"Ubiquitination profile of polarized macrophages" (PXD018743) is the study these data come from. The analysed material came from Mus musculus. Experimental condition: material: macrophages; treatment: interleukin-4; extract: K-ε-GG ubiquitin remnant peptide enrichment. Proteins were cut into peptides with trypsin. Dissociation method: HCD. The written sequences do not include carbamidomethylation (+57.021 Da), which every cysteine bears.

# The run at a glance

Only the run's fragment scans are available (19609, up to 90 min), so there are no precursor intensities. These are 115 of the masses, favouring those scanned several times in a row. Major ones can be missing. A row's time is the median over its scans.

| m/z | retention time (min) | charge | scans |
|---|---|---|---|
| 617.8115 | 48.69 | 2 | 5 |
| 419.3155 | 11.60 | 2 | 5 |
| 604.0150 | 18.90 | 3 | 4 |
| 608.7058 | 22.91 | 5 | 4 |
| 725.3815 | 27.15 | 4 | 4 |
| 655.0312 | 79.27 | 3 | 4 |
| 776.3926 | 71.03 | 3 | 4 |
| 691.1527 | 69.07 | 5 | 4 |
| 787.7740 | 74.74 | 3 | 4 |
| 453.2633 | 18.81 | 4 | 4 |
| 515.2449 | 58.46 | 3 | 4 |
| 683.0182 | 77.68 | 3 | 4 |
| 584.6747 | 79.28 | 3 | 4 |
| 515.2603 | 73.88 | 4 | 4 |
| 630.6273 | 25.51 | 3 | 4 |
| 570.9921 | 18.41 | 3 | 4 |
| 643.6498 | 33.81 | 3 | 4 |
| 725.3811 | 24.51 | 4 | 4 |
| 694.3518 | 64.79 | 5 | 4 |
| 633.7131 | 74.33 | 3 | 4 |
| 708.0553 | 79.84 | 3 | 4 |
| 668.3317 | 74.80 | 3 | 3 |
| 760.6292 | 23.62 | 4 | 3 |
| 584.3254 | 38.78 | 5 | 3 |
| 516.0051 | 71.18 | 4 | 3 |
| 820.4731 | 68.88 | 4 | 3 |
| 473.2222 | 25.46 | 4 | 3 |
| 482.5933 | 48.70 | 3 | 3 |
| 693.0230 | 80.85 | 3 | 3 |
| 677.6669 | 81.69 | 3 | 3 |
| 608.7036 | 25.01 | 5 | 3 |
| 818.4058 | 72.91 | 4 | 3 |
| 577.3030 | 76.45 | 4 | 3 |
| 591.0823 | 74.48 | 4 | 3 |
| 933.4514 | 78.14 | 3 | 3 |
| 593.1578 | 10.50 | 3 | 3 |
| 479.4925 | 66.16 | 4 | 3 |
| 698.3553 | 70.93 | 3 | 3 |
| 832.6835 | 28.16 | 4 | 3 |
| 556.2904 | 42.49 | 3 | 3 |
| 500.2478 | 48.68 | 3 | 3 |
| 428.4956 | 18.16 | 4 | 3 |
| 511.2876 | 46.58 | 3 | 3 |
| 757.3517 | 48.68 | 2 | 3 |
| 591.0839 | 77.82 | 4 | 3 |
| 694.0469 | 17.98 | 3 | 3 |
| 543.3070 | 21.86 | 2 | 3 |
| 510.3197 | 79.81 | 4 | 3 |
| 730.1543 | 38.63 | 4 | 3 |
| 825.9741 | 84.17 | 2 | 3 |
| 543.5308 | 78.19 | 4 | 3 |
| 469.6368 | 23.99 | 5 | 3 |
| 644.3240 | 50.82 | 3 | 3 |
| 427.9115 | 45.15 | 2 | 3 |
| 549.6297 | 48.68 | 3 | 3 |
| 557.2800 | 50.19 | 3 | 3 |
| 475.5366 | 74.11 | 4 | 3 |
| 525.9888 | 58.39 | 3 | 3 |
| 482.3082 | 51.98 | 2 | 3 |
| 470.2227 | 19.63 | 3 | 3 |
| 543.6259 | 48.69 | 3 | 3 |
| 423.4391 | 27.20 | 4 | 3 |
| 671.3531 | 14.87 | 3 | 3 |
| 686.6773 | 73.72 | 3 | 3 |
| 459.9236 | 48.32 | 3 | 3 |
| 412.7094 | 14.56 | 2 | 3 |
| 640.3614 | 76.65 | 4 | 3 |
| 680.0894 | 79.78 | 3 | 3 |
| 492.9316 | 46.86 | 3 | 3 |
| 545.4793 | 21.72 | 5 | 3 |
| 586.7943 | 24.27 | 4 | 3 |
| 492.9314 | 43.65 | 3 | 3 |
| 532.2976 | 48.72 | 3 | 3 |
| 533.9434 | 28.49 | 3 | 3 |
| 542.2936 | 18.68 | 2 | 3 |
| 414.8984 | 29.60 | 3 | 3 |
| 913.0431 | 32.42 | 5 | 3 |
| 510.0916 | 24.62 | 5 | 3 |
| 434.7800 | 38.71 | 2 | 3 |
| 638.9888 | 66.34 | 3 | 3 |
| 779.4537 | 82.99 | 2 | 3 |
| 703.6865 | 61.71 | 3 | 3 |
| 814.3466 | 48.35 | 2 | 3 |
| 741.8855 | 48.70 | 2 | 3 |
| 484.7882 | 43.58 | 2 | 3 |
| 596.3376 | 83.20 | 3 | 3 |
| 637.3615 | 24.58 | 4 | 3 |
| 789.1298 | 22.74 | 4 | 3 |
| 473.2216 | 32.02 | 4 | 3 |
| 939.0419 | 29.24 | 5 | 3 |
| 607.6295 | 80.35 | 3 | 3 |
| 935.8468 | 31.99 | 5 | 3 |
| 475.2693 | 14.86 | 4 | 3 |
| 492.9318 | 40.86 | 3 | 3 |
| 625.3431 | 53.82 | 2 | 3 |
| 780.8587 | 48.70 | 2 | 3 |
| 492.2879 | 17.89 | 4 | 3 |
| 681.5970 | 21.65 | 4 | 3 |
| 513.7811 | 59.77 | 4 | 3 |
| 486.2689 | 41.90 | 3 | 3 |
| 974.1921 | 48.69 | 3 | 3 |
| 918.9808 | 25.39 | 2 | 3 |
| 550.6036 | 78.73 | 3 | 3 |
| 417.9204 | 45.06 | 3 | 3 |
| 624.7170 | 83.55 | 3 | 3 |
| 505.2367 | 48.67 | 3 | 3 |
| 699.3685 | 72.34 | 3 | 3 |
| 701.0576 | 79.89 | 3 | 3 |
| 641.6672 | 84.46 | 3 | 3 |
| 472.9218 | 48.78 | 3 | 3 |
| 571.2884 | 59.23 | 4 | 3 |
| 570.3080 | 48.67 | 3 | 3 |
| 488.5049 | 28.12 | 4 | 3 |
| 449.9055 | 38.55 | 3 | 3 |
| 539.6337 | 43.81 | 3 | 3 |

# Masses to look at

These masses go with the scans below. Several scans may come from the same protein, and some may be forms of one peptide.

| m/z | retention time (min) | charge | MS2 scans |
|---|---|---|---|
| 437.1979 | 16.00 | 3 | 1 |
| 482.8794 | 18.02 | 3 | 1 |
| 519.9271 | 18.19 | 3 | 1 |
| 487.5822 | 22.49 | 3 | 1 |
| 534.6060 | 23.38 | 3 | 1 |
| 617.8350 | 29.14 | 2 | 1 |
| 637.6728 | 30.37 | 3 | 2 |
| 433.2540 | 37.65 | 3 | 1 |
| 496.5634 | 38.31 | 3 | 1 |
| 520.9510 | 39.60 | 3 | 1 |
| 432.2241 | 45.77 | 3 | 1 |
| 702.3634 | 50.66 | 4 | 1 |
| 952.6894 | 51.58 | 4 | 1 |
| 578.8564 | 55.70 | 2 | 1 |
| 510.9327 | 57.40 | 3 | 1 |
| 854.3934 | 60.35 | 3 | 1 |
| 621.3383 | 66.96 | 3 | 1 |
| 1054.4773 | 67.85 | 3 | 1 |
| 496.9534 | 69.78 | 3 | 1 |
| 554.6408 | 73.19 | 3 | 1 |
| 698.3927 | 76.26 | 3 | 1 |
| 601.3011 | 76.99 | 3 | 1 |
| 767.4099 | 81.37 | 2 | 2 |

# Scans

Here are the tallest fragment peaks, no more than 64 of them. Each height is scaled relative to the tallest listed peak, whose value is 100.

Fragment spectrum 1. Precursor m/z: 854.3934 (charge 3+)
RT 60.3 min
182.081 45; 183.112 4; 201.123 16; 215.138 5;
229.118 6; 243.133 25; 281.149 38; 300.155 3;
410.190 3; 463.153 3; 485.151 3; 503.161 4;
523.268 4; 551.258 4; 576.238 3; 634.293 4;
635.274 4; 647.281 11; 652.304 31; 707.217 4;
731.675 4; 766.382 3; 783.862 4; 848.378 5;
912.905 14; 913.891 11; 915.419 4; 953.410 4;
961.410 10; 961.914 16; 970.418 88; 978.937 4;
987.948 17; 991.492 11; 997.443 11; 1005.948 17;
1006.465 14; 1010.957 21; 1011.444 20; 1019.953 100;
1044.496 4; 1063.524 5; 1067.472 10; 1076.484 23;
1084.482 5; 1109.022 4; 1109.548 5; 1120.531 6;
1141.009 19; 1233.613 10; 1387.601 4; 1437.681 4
First choice: IADNHTPK(+114.04)ELGM(+15.99)EEEDVIEVY
Match probability: 0.99
Alternatives: none in contention
Fragment assignments: y1 = 182.081; internal-EV-28 = 201.123; internal-EL-28 = 215.138; internal-EV = 229.118; internal-EL = 243.133; y2 = 281.149; b3 = 300.155; y3 = 410.190; internal-EEED = 503.161; y4 = 523.268; b5 = 551.258; b6-18 = 634.293; b6-17 = 635.274; b6 = 652.304; b13^2+ = 783.862; b14^2+ = 848.378; b15^2+ = 912.905; b16-18^2+ = 961.410; b16-17^2+ = 961.914; b16^2+ = 970.418; b8 = 991.492; y16-17^2+ = 997.443; y16^2+ = 1005.948; b17-18^2+ = 1010.957; b17-17^2+ = 1011.444; b17^2+ = 1019.953; b18-18^2+ = 1067.472; b18^2+ = 1076.484; b9 = 1120.531; b19^2+ = 1141.009; b10 = 1233.613; b12 = 1437.681

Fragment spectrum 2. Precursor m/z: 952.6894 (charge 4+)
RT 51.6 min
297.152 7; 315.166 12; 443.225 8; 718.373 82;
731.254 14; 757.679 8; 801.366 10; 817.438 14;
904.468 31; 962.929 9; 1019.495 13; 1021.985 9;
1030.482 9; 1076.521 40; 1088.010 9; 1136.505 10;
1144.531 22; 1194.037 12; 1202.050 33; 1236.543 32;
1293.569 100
First choice: NSLQGEQK(+114.04)SYVTHVADSTNNNLGCGDSVSEEVVR
Match probability: 0.90
Alternatives: none in contention
Fragment assignments: b3-18 = 297.152; b3 = 315.166; b4 = 443.225; y6 = 718.373; b21^3+ = 801.366; y7 = 817.438; y8 = 904.468; y9 = 1019.495; b18^2+ = 1030.482; y10 = 1076.521; b20^2+ = 1144.531; y11 = 1236.543; y12 = 1293.569

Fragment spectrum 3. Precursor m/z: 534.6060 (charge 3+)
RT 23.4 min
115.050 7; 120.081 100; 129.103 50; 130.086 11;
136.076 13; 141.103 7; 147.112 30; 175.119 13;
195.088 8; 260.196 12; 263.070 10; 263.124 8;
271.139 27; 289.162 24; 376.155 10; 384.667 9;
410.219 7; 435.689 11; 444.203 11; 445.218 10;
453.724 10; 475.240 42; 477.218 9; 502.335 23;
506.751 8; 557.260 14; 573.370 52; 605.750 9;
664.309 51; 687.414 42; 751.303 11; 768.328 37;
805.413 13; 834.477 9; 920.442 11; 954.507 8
First choice: KGHSDENFNAK(+114.04)IK
Match probability: 0.99
Alternatives: none in contention
Fragment assignments: immonium F = 120.081; y1-18 = 129.103; y1-17 = 130.086; y1 = 147.112; internal-GH = 195.088; y2 = 260.196; b5^2+ = 263.124; b7-17^2+ = 376.155; b7^2+ = 384.667; b4 = 410.219; y3 = 502.335; y4 = 573.370; y5 = 687.414; b7-17 = 751.303; b7 = 768.328; y6 = 834.477

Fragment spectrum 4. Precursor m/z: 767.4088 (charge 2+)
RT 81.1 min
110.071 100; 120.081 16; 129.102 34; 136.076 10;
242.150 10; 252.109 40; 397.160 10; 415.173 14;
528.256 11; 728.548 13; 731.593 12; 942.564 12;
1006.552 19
First choice: HNYLPFIM(+15.99)ELLK
Match probability: 0.80
Alternatives: none in contention
Fragment assignments: immonium H = 110.071; immonium F = 120.081; y1-18 = 129.102; immonium Y = 136.076; b2 = 252.109; b3-18 = 397.160; b3 = 415.173; b4 = 528.256; y8-64 = 942.564; y8 = 1006.552

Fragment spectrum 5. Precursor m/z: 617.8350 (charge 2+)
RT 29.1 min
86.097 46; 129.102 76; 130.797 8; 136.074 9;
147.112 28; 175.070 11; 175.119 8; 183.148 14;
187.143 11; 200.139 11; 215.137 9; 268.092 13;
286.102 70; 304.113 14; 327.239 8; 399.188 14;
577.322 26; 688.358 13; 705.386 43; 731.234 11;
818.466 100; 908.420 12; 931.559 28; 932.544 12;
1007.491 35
First choice: DSTILQK(+114.04)STK
Match probability: 0.99
Alternatives: none in contention
Fragment assignments: immonium L/I = 86.097; y1-18 = 129.102; y1 = 147.112; a2 = 175.070; internal-TI-28 = 187.143; internal-TI = 215.137; b3-18 = 286.102; b3 = 304.113; b4-18 = 399.188; y4 = 577.322; y5-17 = 688.358; y5 = 705.386; y6 = 818.466; y7 = 931.559

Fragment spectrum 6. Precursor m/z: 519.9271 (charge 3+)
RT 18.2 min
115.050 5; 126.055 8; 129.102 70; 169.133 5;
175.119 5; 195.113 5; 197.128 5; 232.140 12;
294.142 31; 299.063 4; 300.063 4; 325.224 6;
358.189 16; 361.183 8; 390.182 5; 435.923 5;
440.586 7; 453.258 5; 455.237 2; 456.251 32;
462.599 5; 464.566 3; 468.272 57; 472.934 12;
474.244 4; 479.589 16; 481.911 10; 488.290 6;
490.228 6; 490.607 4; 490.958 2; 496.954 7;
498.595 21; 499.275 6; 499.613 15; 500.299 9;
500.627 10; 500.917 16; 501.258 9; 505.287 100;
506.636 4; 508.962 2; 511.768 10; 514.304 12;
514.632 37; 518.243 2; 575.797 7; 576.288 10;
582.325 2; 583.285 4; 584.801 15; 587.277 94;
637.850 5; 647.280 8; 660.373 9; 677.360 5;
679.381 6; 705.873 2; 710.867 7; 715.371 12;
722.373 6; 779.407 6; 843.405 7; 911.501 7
First choice: M(+15.99)K(+114.04)QEPVKPEEGR
Match probability: 0.99
Alternatives: none in contention
Fragment assignments: y1 = 175.119; y2 = 232.140; y5^2+ = 294.142; internal-PVK = 325.224; y6^2+ = 358.189; y3 = 361.183; b2 = 390.182; y8^2+ = 456.251; y4 = 490.228; precursor-64^3+ = 498.595; y9-18^2+ = 511.768; b3 = 518.243; y10-18^2+ = 575.797; y10-17^2+ = 576.288; b4-64 = 583.285; y10^2+ = 584.801; y5 = 587.277; b4 = 647.280; y11^2+ = 705.873; y6 = 715.371; b6-64 = 779.407; b6 = 843.405; y8 = 911.501

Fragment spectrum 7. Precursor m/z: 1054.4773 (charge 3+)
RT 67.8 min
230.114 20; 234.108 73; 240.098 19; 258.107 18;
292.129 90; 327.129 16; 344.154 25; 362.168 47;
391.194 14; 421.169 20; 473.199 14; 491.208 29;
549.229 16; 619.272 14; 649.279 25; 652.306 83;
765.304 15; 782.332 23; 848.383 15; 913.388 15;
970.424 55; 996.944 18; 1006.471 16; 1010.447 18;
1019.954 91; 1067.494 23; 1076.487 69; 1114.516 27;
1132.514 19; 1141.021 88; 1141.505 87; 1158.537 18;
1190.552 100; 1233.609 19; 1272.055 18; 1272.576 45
Relative to scan 1, this peptide measures about 600.25 Da heavier. Recurring here: scan 1's b6, b10, b14^2+, b16^2+, b17^2+, b18^2+ and b19^2+. Moved by the same mass: scan 1's y1 to 782.332 (y7 here), y3 to 1010.447 (y9 here).
First choice: IADNHTPK(+114.04)ELGM(+15.99)EEEDVIEVYQEQTGG
Match probability: 0.90
Alternatives: none in contention
Fragment assignments: internal-QT = 230.114; y3 = 234.108; internal-QE-18 = 240.098; internal-QE = 258.107; internal-YQ = 292.129; y4-18 = 344.154; y4 = 362.168; internal-YQE = 421.169; y5-18 = 473.199; y5 = 491.208; internal-YQEQ = 549.229; y6 = 619.272; b6 = 652.306; y7-17 = 765.304; y7 = 782.332; b14^2+ = 848.383; b16^2+ = 970.424; y9 = 1010.447; b17^2+ = 1019.954; b18-18^2+ = 1067.494; b18^2+ = 1076.487; b19-17^2+ = 1132.514; b19^2+ = 1141.021; b20^2+ = 1190.552; b10 = 1233.609

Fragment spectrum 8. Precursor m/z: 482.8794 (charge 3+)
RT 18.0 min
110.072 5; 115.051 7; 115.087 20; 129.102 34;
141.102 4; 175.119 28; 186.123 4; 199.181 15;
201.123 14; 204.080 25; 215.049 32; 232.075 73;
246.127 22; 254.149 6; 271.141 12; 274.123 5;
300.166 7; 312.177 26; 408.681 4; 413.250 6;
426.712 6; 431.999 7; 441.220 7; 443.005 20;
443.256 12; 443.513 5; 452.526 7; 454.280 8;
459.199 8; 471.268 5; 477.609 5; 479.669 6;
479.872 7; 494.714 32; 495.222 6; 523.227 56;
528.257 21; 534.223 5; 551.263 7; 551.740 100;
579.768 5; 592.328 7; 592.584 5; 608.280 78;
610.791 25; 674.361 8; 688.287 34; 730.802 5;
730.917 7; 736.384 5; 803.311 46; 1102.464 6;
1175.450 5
First choice: ACIGK(+114.04)DCSEHR
Match probability: 0.99
Alternatives: none in contention
Fragment assignments: immonium H = 110.072; y1 = 175.119; a2 = 204.080; b2 = 232.075; internal-CI-28 = 246.127; internal-CI = 274.123; internal-GK(+114.04) = 300.166; y2 = 312.177; internal-IGK(+114.04) = 413.250; y3 = 441.220; y10^3+ = 459.199; y7^2+ = 523.227; y4 = 528.257; y8^2+ = 551.740; y9^2+ = 608.280; y5 = 688.287; y6 = 803.311; y8 = 1102.464

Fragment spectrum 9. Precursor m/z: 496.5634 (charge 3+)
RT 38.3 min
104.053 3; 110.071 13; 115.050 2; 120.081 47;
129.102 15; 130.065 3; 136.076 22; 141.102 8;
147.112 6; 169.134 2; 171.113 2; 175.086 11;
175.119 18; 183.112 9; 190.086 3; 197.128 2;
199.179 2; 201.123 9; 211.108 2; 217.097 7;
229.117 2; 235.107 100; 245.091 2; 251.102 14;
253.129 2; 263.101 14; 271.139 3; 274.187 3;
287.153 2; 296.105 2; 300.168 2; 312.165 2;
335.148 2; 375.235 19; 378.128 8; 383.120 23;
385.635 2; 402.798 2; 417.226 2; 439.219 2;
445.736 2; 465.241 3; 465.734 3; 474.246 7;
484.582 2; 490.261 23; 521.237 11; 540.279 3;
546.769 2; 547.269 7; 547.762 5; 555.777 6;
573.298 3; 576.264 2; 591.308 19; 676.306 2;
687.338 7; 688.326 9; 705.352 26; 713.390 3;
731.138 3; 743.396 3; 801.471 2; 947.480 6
First choice: DFDYK(+114.04)NTDTVR
Match probability: 0.99
Alternatives: none in contention
Fragment assignments: immonium F = 120.081; immonium Y = 136.076; y1 = 175.119; internal-TV-18 = 183.112; internal-TV = 201.123; a2 = 235.107; b2-18 = 245.091; b2 = 263.101; y2 = 274.187; y5-18^2+ = 287.153; y3 = 375.235; b3 = 378.128; y7-18^2+ = 465.241; y7-17^2+ = 465.734; y7^2+ = 474.246; y4 = 490.261; internal-DYK(+114.04) = 521.237; y8-18^2+ = 546.769; y8-17^2+ = 547.269; y8^2+ = 555.777; y5-18 = 573.298; y5 = 591.308; y6-18 = 687.338; y6-17 = 688.326; y6 = 705.352; y7 = 947.480

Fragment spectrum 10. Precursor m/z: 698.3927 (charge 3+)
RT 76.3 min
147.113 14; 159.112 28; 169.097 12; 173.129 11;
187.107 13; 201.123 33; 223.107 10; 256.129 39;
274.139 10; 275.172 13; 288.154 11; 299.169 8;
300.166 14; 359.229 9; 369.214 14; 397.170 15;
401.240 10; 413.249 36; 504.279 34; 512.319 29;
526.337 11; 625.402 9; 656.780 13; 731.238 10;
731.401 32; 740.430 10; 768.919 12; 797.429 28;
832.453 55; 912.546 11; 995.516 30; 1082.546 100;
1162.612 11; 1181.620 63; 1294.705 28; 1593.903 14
First choice: VSSLLGK(+114.04)LVSYTNLTQGAK
Match probability: 0.99
Alternatives: none in contention
Fragment assignments: y1 = 147.113; a2 = 159.112; b2-18 = 169.097; b2 = 187.107; y2-17 = 201.123; b3-18 = 256.129; b3 = 274.139; y3 = 275.172; internal-SSL = 288.154; internal-GK(+114.04) = 300.166; b4-18 = 369.214; internal-SSLL = 401.240; internal-LGK(+114.04) = 413.249; y5 = 504.279; internal-GK(+114.04)LV = 512.319; internal-LLGK(+114.04) = 526.337; y7 = 731.401; y13^2+ = 768.919; y14^2+ = 797.429; y8 = 832.453; b8 = 912.546; y9 = 995.516; y10 = 1082.546; y11 = 1181.620; y12 = 1294.705

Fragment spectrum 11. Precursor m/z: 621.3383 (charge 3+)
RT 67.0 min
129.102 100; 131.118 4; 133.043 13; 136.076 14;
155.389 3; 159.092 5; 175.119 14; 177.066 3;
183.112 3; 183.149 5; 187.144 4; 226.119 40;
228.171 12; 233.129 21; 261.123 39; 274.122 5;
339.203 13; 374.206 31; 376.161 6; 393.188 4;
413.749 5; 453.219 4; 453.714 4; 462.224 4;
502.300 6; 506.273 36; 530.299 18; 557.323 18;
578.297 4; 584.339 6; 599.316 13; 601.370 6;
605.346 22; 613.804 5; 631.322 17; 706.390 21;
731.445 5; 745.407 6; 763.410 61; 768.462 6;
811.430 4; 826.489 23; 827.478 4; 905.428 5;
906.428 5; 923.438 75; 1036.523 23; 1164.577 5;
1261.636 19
First choice: unassigned

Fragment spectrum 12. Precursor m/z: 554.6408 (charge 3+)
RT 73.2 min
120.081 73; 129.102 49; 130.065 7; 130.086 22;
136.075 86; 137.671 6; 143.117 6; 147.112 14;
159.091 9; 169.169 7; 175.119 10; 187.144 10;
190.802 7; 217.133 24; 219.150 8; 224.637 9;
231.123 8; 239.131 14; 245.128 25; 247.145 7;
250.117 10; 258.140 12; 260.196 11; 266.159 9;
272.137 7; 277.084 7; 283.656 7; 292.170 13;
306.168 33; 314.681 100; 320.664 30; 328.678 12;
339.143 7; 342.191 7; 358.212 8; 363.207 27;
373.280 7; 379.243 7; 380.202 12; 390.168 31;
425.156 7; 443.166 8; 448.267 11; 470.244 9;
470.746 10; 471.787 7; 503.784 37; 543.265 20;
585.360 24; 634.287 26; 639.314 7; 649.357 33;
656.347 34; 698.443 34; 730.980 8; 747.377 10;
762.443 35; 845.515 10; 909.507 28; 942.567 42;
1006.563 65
First choice: KHNYLPFIM(+15.99)ELLK
Match probability: 0.99
Alternatives: none in contention
Fragment assignments: immonium F = 120.081; y1-18 = 129.102; y1-17 = 130.086; immonium Y = 136.075; y1 = 147.112; y3^2+ = 187.144; internal-PF-28 = 217.133; internal-PF = 245.128; y2 = 260.196; b2 = 266.159; b4^2+ = 272.137; internal-M(+15.99)E = 277.084; b5^2+ = 328.678; internal-LPF = 358.212; y3 = 373.280; b3 = 380.202; internal-IM(+15.99)E = 390.168; y8-64^2+ = 471.787; y8^2+ = 503.784; b4 = 543.265; y5-64 = 585.360; internal-PFIM(+15.99)E = 634.287; y5 = 649.357; b5 = 656.347; y6-64 = 698.443; internal-PFIM(+15.99)EL = 747.377; y6 = 762.443; y7-64 = 845.515; y7 = 909.507; y8-64 = 942.567; y8 = 1006.563

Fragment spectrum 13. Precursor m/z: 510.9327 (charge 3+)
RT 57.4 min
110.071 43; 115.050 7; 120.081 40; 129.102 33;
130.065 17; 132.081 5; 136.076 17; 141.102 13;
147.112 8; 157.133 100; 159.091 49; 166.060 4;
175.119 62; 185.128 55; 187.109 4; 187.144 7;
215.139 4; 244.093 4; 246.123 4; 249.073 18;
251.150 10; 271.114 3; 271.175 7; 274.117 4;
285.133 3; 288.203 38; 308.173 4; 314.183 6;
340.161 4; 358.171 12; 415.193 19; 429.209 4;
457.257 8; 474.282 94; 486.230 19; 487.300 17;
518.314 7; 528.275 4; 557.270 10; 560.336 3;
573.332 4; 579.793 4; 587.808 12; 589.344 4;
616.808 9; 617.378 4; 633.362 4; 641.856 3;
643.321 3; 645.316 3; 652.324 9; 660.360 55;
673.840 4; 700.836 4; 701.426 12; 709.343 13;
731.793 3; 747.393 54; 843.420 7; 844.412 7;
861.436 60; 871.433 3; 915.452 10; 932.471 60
First choice: LAGDK(+114.04)ANSWWLR
Match probability: 0.99
Alternatives: none in contention
Fragment assignments: a2 = 157.133; immonium W = 159.091; y1 = 175.119; b2 = 185.128; internal-AGD = 244.093; internal-SW-28 = 246.123; y2-17 = 271.175; internal-SW = 274.117; y2 = 288.203; internal-K(+114.04)A = 314.183; internal-DK(+114.04) = 358.171; internal-GDK(+114.04) = 415.193; internal-DK(+114.04)A = 429.209; y3-17 = 457.257; y3 = 474.282; internal-AGDK(+114.04) = 486.230; y8^2+ = 587.808; y9^2+ = 645.316; y4 = 660.360; y11-17^2+ = 700.836; y5 = 747.393; y6-18 = 843.420; y6-17 = 844.412; y6 = 861.436; b8 = 871.433; y7-17 = 915.452; y7 = 932.471

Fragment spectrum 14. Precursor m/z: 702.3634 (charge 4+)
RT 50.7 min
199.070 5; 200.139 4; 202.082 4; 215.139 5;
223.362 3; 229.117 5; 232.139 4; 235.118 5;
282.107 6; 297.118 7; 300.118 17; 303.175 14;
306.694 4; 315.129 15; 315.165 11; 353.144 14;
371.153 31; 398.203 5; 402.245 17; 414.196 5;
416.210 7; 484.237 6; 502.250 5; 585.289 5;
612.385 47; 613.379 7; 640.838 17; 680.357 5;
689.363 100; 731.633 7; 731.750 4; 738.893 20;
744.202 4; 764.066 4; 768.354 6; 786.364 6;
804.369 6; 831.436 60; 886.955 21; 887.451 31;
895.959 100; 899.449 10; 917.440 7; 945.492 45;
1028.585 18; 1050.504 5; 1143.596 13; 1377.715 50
First choice: ESTALTSNLVEGQVPHDSSK(+114.04)PLVAGR
Match probability: 0.99
Alternatives: none in contention
Fragment assignments: b2-18 = 199.070; internal-SN = 202.082; internal-LT = 215.139; internal-VE = 229.117; y2 = 232.139; internal-PH = 235.118; internal-EGQ-18 = 297.118; b3-18 = 300.118; y3 = 303.175; y6^2+ = 306.694; internal-EGQ = 315.129; internal-SNL = 315.165; b4-18 = 371.153; y4 = 402.245; internal-VEGQ = 414.196; internal-LTSN = 416.210; b5-18 = 484.237; b5 = 502.250; b6-18 = 585.289; y6 = 612.385; y11^2+ = 640.838; y12-18^2+ = 680.357; y12^2+ = 689.363; y13^2+ = 738.893; b8-18 = 786.364; b8 = 804.369; y15^2+ = 831.436; y16-18^2+ = 886.955; y16-17^2+ = 887.451; y16^2+ = 895.959; b9-18 = 899.449; y17^2+ = 945.492; y9 = 1028.585; y10 = 1143.596; y12 = 1377.715

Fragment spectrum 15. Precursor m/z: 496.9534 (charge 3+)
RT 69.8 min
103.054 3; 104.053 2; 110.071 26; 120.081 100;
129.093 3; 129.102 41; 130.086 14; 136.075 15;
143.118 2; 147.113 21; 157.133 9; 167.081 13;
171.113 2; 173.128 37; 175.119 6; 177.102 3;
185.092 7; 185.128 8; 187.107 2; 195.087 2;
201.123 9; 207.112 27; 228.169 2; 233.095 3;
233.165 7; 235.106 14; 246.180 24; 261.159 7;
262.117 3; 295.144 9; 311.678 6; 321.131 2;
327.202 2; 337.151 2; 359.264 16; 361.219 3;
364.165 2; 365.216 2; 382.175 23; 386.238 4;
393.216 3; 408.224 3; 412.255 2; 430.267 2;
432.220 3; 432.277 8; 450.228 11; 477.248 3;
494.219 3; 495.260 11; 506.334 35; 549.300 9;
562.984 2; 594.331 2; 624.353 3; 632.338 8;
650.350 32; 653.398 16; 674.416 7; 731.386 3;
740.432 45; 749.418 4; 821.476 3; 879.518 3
First choice: SLKTYGVSFFLVK
Match probability: 0.99
Alternatives: none in contention
Fragment assignments: immonium F = 120.081; y1-18 = 129.102; y1-17 = 130.086; immonium Y = 136.075; y1 = 147.113; a2 = 173.128; internal-VS = 187.107; b2 = 201.123; internal-SF-28 = 207.112; y2-18 = 228.169; internal-FL-28 = 233.165; internal-SF = 235.106; y2 = 246.180; internal-FL = 261.159; internal-FF = 295.144; y5^2+ = 327.202; y3 = 359.264; internal-SFF-18 = 364.165; internal-SFF = 382.175; internal-KTY = 393.216; internal-FFL = 408.224; b4-18 = 412.255; b4 = 430.267; internal-SFFL = 495.260; y4 = 506.334; b6-18 = 632.338; b6 = 650.350; y5 = 653.398; y6 = 740.432; b7 = 749.418

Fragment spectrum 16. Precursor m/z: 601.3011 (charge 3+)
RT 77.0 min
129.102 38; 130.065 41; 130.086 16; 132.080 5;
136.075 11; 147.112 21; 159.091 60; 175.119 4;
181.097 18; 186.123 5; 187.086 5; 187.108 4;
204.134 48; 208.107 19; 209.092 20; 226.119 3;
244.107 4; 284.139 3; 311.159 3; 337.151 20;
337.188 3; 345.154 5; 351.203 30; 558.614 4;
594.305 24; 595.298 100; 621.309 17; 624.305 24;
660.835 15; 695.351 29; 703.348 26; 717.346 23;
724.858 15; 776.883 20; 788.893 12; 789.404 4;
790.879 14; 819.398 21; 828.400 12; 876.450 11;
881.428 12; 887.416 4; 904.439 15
First choice: QPQQRPWWTGWFGK
Match probability: 0.99
Alternatives: none in contention
Fragment assignments: y1-18 = 129.102; y1-17 = 130.086; y1 = 147.112; immonium W = 159.091; y2-18 = 186.123; y2-17 = 187.108; y2 = 204.134; b2-18 = 208.107; b2-17 = 209.092; b2 = 226.119; internal-GW = 244.107; internal-PW = 284.139; b5-17^2+ = 311.159; b3-17 = 337.151; internal-WTG = 345.154; y3 = 351.203; y13^3+ = 558.614; y5 = 594.305; precursor-18^3+ = 595.298; b5-17 = 621.309; b10-18^2+ = 624.305; y10^2+ = 660.835; y6 = 695.351; b11-18^2+ = 717.346; y11^2+ = 724.858; y12^2+ = 788.893; b12-18^2+ = 790.879; b13-18^2+ = 819.398; b13^2+ = 828.400; y7 = 881.428; b7-17 = 904.439

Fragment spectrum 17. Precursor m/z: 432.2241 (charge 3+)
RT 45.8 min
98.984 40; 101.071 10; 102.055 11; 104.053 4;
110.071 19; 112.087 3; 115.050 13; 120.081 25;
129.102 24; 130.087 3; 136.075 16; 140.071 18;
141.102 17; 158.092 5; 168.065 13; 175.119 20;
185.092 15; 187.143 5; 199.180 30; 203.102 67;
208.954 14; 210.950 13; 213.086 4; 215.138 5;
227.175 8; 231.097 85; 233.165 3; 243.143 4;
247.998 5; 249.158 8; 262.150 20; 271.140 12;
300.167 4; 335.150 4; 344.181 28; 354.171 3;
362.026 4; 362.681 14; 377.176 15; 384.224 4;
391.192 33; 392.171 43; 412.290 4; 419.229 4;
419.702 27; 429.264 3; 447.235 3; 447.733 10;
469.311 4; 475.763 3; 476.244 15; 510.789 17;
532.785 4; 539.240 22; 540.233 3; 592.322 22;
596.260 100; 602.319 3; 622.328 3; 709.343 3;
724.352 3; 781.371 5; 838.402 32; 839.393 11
First choice: TELIK(+114.04)GFGCR
Match probability: 0.99
Alternatives: none in contention
Fragment assignments: immonium E = 102.055; immonium R-17 = 112.087; immonium F = 120.081; y1-17 = 158.092; y1 = 175.119; internal-LI-28 = 199.180; a2 = 203.102; b2-18 = 213.086; internal-LI = 227.175; b2 = 231.097; internal-K(+114.04)G = 300.167; y2 = 335.150; b3 = 344.181; y3 = 392.171; y6^2+ = 419.702; internal-K(+114.04)GF = 447.235; internal-LIK(+114.04) = 469.311; y7^2+ = 476.244; y8^2+ = 532.785; y4 = 539.240; y5 = 596.260; y6 = 838.402

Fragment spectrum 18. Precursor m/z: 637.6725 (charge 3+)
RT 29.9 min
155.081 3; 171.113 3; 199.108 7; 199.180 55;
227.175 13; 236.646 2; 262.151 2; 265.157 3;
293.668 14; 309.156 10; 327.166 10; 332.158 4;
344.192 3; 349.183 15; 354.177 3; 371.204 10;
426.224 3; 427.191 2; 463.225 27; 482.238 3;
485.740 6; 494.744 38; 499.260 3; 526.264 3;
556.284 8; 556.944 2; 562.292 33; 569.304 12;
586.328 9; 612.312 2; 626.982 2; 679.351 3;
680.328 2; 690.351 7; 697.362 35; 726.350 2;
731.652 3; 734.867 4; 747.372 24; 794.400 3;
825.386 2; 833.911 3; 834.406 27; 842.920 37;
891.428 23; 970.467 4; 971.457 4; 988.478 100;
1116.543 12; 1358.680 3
First choice: LLPTQK(+114.04)QPGSGQVNSSR
Match probability: 0.99
Alternatives: none in contention
Fragment assignments: internal-PG = 155.081; internal-PT-28 = 171.113; internal-PT = 199.108; a2 = 199.180; b2 = 227.175; y2 = 262.151; internal-PTQ-18 = 309.156; internal-PTQ = 327.166; y3-17 = 332.158; y3 = 349.183; internal-QK(+114.04) = 371.204; internal-PGSGQ = 427.191; y4 = 463.225; y10-18^2+ = 485.740; y10^2+ = 494.744; internal-QK(+114.04)Q = 499.260; internal-PGSGQV = 526.264; y5 = 562.292; internal-PTQK(+114.04) = 569.304; y6 = 690.351; internal-PTQK(+114.04)Q = 697.362; y13-18^2+ = 734.867; y7 = 747.372; y14^2+ = 794.400; y15-18^2+ = 833.911; y8 = 834.406; y15^2+ = 842.920; y9 = 891.428; y10-18 = 970.467; y10-17 = 971.457; y10 = 988.478; y11 = 1116.543; y12 = 1358.680

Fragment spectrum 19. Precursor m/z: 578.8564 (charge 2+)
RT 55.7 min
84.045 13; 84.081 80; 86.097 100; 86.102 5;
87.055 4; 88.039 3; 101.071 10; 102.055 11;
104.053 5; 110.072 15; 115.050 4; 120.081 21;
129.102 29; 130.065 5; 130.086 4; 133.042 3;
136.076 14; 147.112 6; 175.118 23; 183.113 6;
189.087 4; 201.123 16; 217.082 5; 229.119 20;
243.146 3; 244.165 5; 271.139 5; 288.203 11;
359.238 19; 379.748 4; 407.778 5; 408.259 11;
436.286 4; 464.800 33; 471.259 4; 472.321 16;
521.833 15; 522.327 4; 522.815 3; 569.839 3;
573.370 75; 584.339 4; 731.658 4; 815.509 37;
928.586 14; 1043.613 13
First choice: LDLK(+114.04)TIALR
Match probability: 0.99
Alternatives: none in contention
Fragment assignments: immonium L/I = 86.097; immonium D = 88.039; y1 = 175.118; a2 = 201.123; b2 = 229.119; y2 = 288.203; y3 = 359.238; y6^2+ = 408.259; y7^2+ = 464.800; y4 = 472.321; y5 = 573.370; b4 = 584.339; y6 = 815.509; y7 = 928.586; y8 = 1043.613

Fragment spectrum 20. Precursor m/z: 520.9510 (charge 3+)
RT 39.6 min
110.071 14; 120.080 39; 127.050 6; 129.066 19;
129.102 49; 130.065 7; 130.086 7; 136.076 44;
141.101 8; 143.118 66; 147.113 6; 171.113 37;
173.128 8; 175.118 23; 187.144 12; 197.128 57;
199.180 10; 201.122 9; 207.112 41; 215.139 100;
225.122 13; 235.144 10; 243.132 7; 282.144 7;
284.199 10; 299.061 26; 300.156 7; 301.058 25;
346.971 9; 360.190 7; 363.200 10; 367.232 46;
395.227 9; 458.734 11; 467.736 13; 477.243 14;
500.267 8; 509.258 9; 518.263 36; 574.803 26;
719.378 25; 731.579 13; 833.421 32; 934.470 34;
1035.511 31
First choice: EIGILTTNK(+114.04)NTSR
Match probability: 0.99
Alternatives: none in contention
Fragment assignments: internal-IG-28 = 143.118; internal-IG = 171.113; y1 = 175.118; a2 = 215.139; b2-18 = 225.122; b2 = 243.132; b3-18 = 282.144; internal-IGI = 284.199; b3 = 300.156; y5^2+ = 360.190; y3 = 363.200; b4-18 = 395.227; y7-18^2+ = 458.734; y7^2+ = 467.736; y4 = 477.243; y8-18^2+ = 509.258; y8^2+ = 518.263; y9^2+ = 574.803; y5 = 719.378; y6 = 833.421; y7 = 934.470; y8 = 1035.511

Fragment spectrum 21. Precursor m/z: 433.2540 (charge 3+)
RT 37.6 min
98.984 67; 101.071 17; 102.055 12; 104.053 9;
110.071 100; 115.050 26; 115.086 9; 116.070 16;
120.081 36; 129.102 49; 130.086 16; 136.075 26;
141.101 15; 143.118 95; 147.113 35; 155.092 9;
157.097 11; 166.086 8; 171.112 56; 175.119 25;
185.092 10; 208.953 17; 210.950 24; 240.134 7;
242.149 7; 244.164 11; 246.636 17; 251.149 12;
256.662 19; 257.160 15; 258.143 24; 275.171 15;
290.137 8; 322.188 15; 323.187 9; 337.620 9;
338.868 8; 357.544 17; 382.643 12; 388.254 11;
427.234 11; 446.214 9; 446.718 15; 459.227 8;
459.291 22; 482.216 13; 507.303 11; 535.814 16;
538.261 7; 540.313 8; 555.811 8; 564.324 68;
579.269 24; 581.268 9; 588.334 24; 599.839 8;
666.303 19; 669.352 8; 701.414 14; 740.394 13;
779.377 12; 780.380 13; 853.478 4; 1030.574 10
First choice: VAPSK(+114.04)LEALQK
Match probability: 0.99
Alternatives: none in contention
Fragment assignments: immonium Q = 101.071; immonium E = 102.055; y1-18 = 129.102; y1-17 = 130.086; a2 = 143.118; y1 = 147.113; b2 = 171.112; y2-18 = 257.160; y2-17 = 258.143; y2 = 275.171; y3 = 388.254; y4 = 459.291; internal-PSK(+114.04)L = 540.313; y9-17^2+ = 555.811; y9^2+ = 564.324; y5 = 588.334; y10^2+ = 599.839; internal-PSK(+114.04)LE = 669.352; y6 = 701.414; internal-PSK(+114.04)LEA = 740.394

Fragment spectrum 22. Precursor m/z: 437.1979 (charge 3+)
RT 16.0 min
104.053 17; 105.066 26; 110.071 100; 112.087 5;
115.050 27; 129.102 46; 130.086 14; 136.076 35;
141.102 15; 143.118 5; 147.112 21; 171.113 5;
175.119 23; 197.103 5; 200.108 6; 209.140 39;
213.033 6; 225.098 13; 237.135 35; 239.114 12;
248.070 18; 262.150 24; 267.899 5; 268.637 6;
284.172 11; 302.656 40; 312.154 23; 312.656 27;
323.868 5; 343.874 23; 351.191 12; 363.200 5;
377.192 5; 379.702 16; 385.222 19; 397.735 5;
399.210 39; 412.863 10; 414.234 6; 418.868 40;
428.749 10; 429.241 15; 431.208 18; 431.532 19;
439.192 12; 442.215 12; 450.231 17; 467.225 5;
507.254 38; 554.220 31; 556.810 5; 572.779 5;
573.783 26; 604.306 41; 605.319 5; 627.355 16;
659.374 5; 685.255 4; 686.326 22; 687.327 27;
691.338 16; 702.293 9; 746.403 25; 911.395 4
First choice: SCEK(+114.04)SPGSTSR
Match probability: 0.99
Alternatives: none in contention
Fragment assignments: immonium R-17 = 112.087; y1 = 175.119; b2 = 248.070; y2 = 262.150; y6^2+ = 302.656; y3 = 363.200; y4 = 450.231; y5 = 507.254; y6 = 604.306; y7 = 691.338

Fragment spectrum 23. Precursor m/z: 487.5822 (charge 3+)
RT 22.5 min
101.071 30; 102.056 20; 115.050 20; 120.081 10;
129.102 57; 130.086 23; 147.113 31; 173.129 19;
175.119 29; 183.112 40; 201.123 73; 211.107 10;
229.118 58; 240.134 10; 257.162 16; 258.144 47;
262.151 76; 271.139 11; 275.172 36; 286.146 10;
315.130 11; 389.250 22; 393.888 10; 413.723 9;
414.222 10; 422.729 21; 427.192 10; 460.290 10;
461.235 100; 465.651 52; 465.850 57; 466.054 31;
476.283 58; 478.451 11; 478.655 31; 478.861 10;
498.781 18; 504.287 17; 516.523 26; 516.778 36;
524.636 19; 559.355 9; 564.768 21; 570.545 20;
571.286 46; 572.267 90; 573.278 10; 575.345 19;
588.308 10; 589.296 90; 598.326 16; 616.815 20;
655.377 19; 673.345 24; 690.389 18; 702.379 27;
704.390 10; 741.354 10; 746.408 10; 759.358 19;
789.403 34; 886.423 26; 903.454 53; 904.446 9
First choice: IDSK(+114.04)NSLQGEQK
Match probability: 0.99
Alternatives: none in contention
Fragment assignments: immonium Q = 101.071; immonium E = 102.056; y1-18 = 129.102; y1-17 = 130.086; y1 = 147.113; a2 = 201.123; b2-18 = 211.107; b2 = 229.118; y2-18 = 257.162; y2-17 = 258.144; y2 = 275.172; y5-18^2+ = 286.146; internal-QGE = 315.130; y4 = 461.235; y5-18 = 571.286; y5-17 = 572.267; y5 = 589.296; y10^2+ = 616.815; y6 = 702.379; b6-18 = 741.354; b6 = 759.358; y7 = 789.403; y8-17 = 886.423; y8 = 903.454

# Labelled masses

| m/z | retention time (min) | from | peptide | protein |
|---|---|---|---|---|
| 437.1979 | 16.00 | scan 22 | SCEK(+114.04)SPGSTSR | Setx |
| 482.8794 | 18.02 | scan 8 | ACIGK(+114.04)DCSEHR | Setx |
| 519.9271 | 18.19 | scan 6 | M(+15.99)K(+114.04)QEPVKPEEGR | Rhoa |
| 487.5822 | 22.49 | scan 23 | IDSK(+114.04)NSLQGEQK | Setx |
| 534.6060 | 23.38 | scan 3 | KGHSDENFNAK(+114.04)IK | Setx |
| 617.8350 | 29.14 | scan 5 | DSTILQK(+114.04)STK | Setx |
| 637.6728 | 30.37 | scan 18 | LLPTQK(+114.04)QPGSGQVNSSR | Zfp36l1 |
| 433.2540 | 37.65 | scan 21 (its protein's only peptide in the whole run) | VAPSK(+114.04)LEALQK | Nelfb (rests on one peptide) |
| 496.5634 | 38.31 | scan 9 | DFDYK(+114.04)NTDTVR | Setx |
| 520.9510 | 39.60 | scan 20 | EIGILTTNK(+114.04)NTSR | Abi1 (or a close relative) |
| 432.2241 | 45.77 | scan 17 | TELIK(+114.04)GFGCR | Uchl5 |
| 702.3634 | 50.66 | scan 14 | ESTALTSNLVEGQVPHDSSK(+114.04)PLVAGR | Setx |
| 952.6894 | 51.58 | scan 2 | NSLQGEQK(+114.04)SYVTHVADSTNNNLGCGDSVSEEVVR | Setx |
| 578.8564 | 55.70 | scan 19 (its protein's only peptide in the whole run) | LDLK(+114.04)TIALR | Tbp (rests on one peptide) |
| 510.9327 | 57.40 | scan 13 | LAGDK(+114.04)ANSWWLR | Atic |
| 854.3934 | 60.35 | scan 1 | IADNHTPK(+114.04)ELGM(+15.99)EEEDVIEVY | Sumo1 |
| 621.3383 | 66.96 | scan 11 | unassigned | - |
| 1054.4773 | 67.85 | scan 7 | IADNHTPK(+114.04)ELGM(+15.99)EEEDVIEVYQEQTGG | Sumo1 |
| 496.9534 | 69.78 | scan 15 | SLKTYGVSFFLVK | Tln1 |
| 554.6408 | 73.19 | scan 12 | KHNYLPFIM(+15.99)ELLK | Uchl5 |
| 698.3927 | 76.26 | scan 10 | VSSLLGK(+114.04)LVSYTNLTQGAK | Slc12a4 |
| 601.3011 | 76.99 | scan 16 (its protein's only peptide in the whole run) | QPQQRPWWTGWFGK | Sf1 (rests on one peptide) |
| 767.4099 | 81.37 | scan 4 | HNYLPFIM(+15.99)ELLK (uncertain) | Uchl5, if the peptide is right |

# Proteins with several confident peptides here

- Scans 1 and 7: 2 peptides of Small ubiquitin-related modifier 1 (Sumo1, P63166). These scans cover residues 71-97 of its 101 residues.
- Scans 2, 3, 5, 8, 9, 14, 22 and 23: 8 peptides of Probable helicase senataxin (Setx, A2AKX3). These scans cover residues 503-513, 921-946, 1027-1037, 1085-1122, 1204-1213, 1351-1361 and 1963-1975 of its 2646 residues.
- Scans 12 and 17: 2 peptides of Ubiquitin carboxyl-terminal hydrolase isozyme L5 (Uchl5, Q9WUP7). These scans cover residues 19-28 and 289-301 of its 329 residues. Scan 4 may belong here too.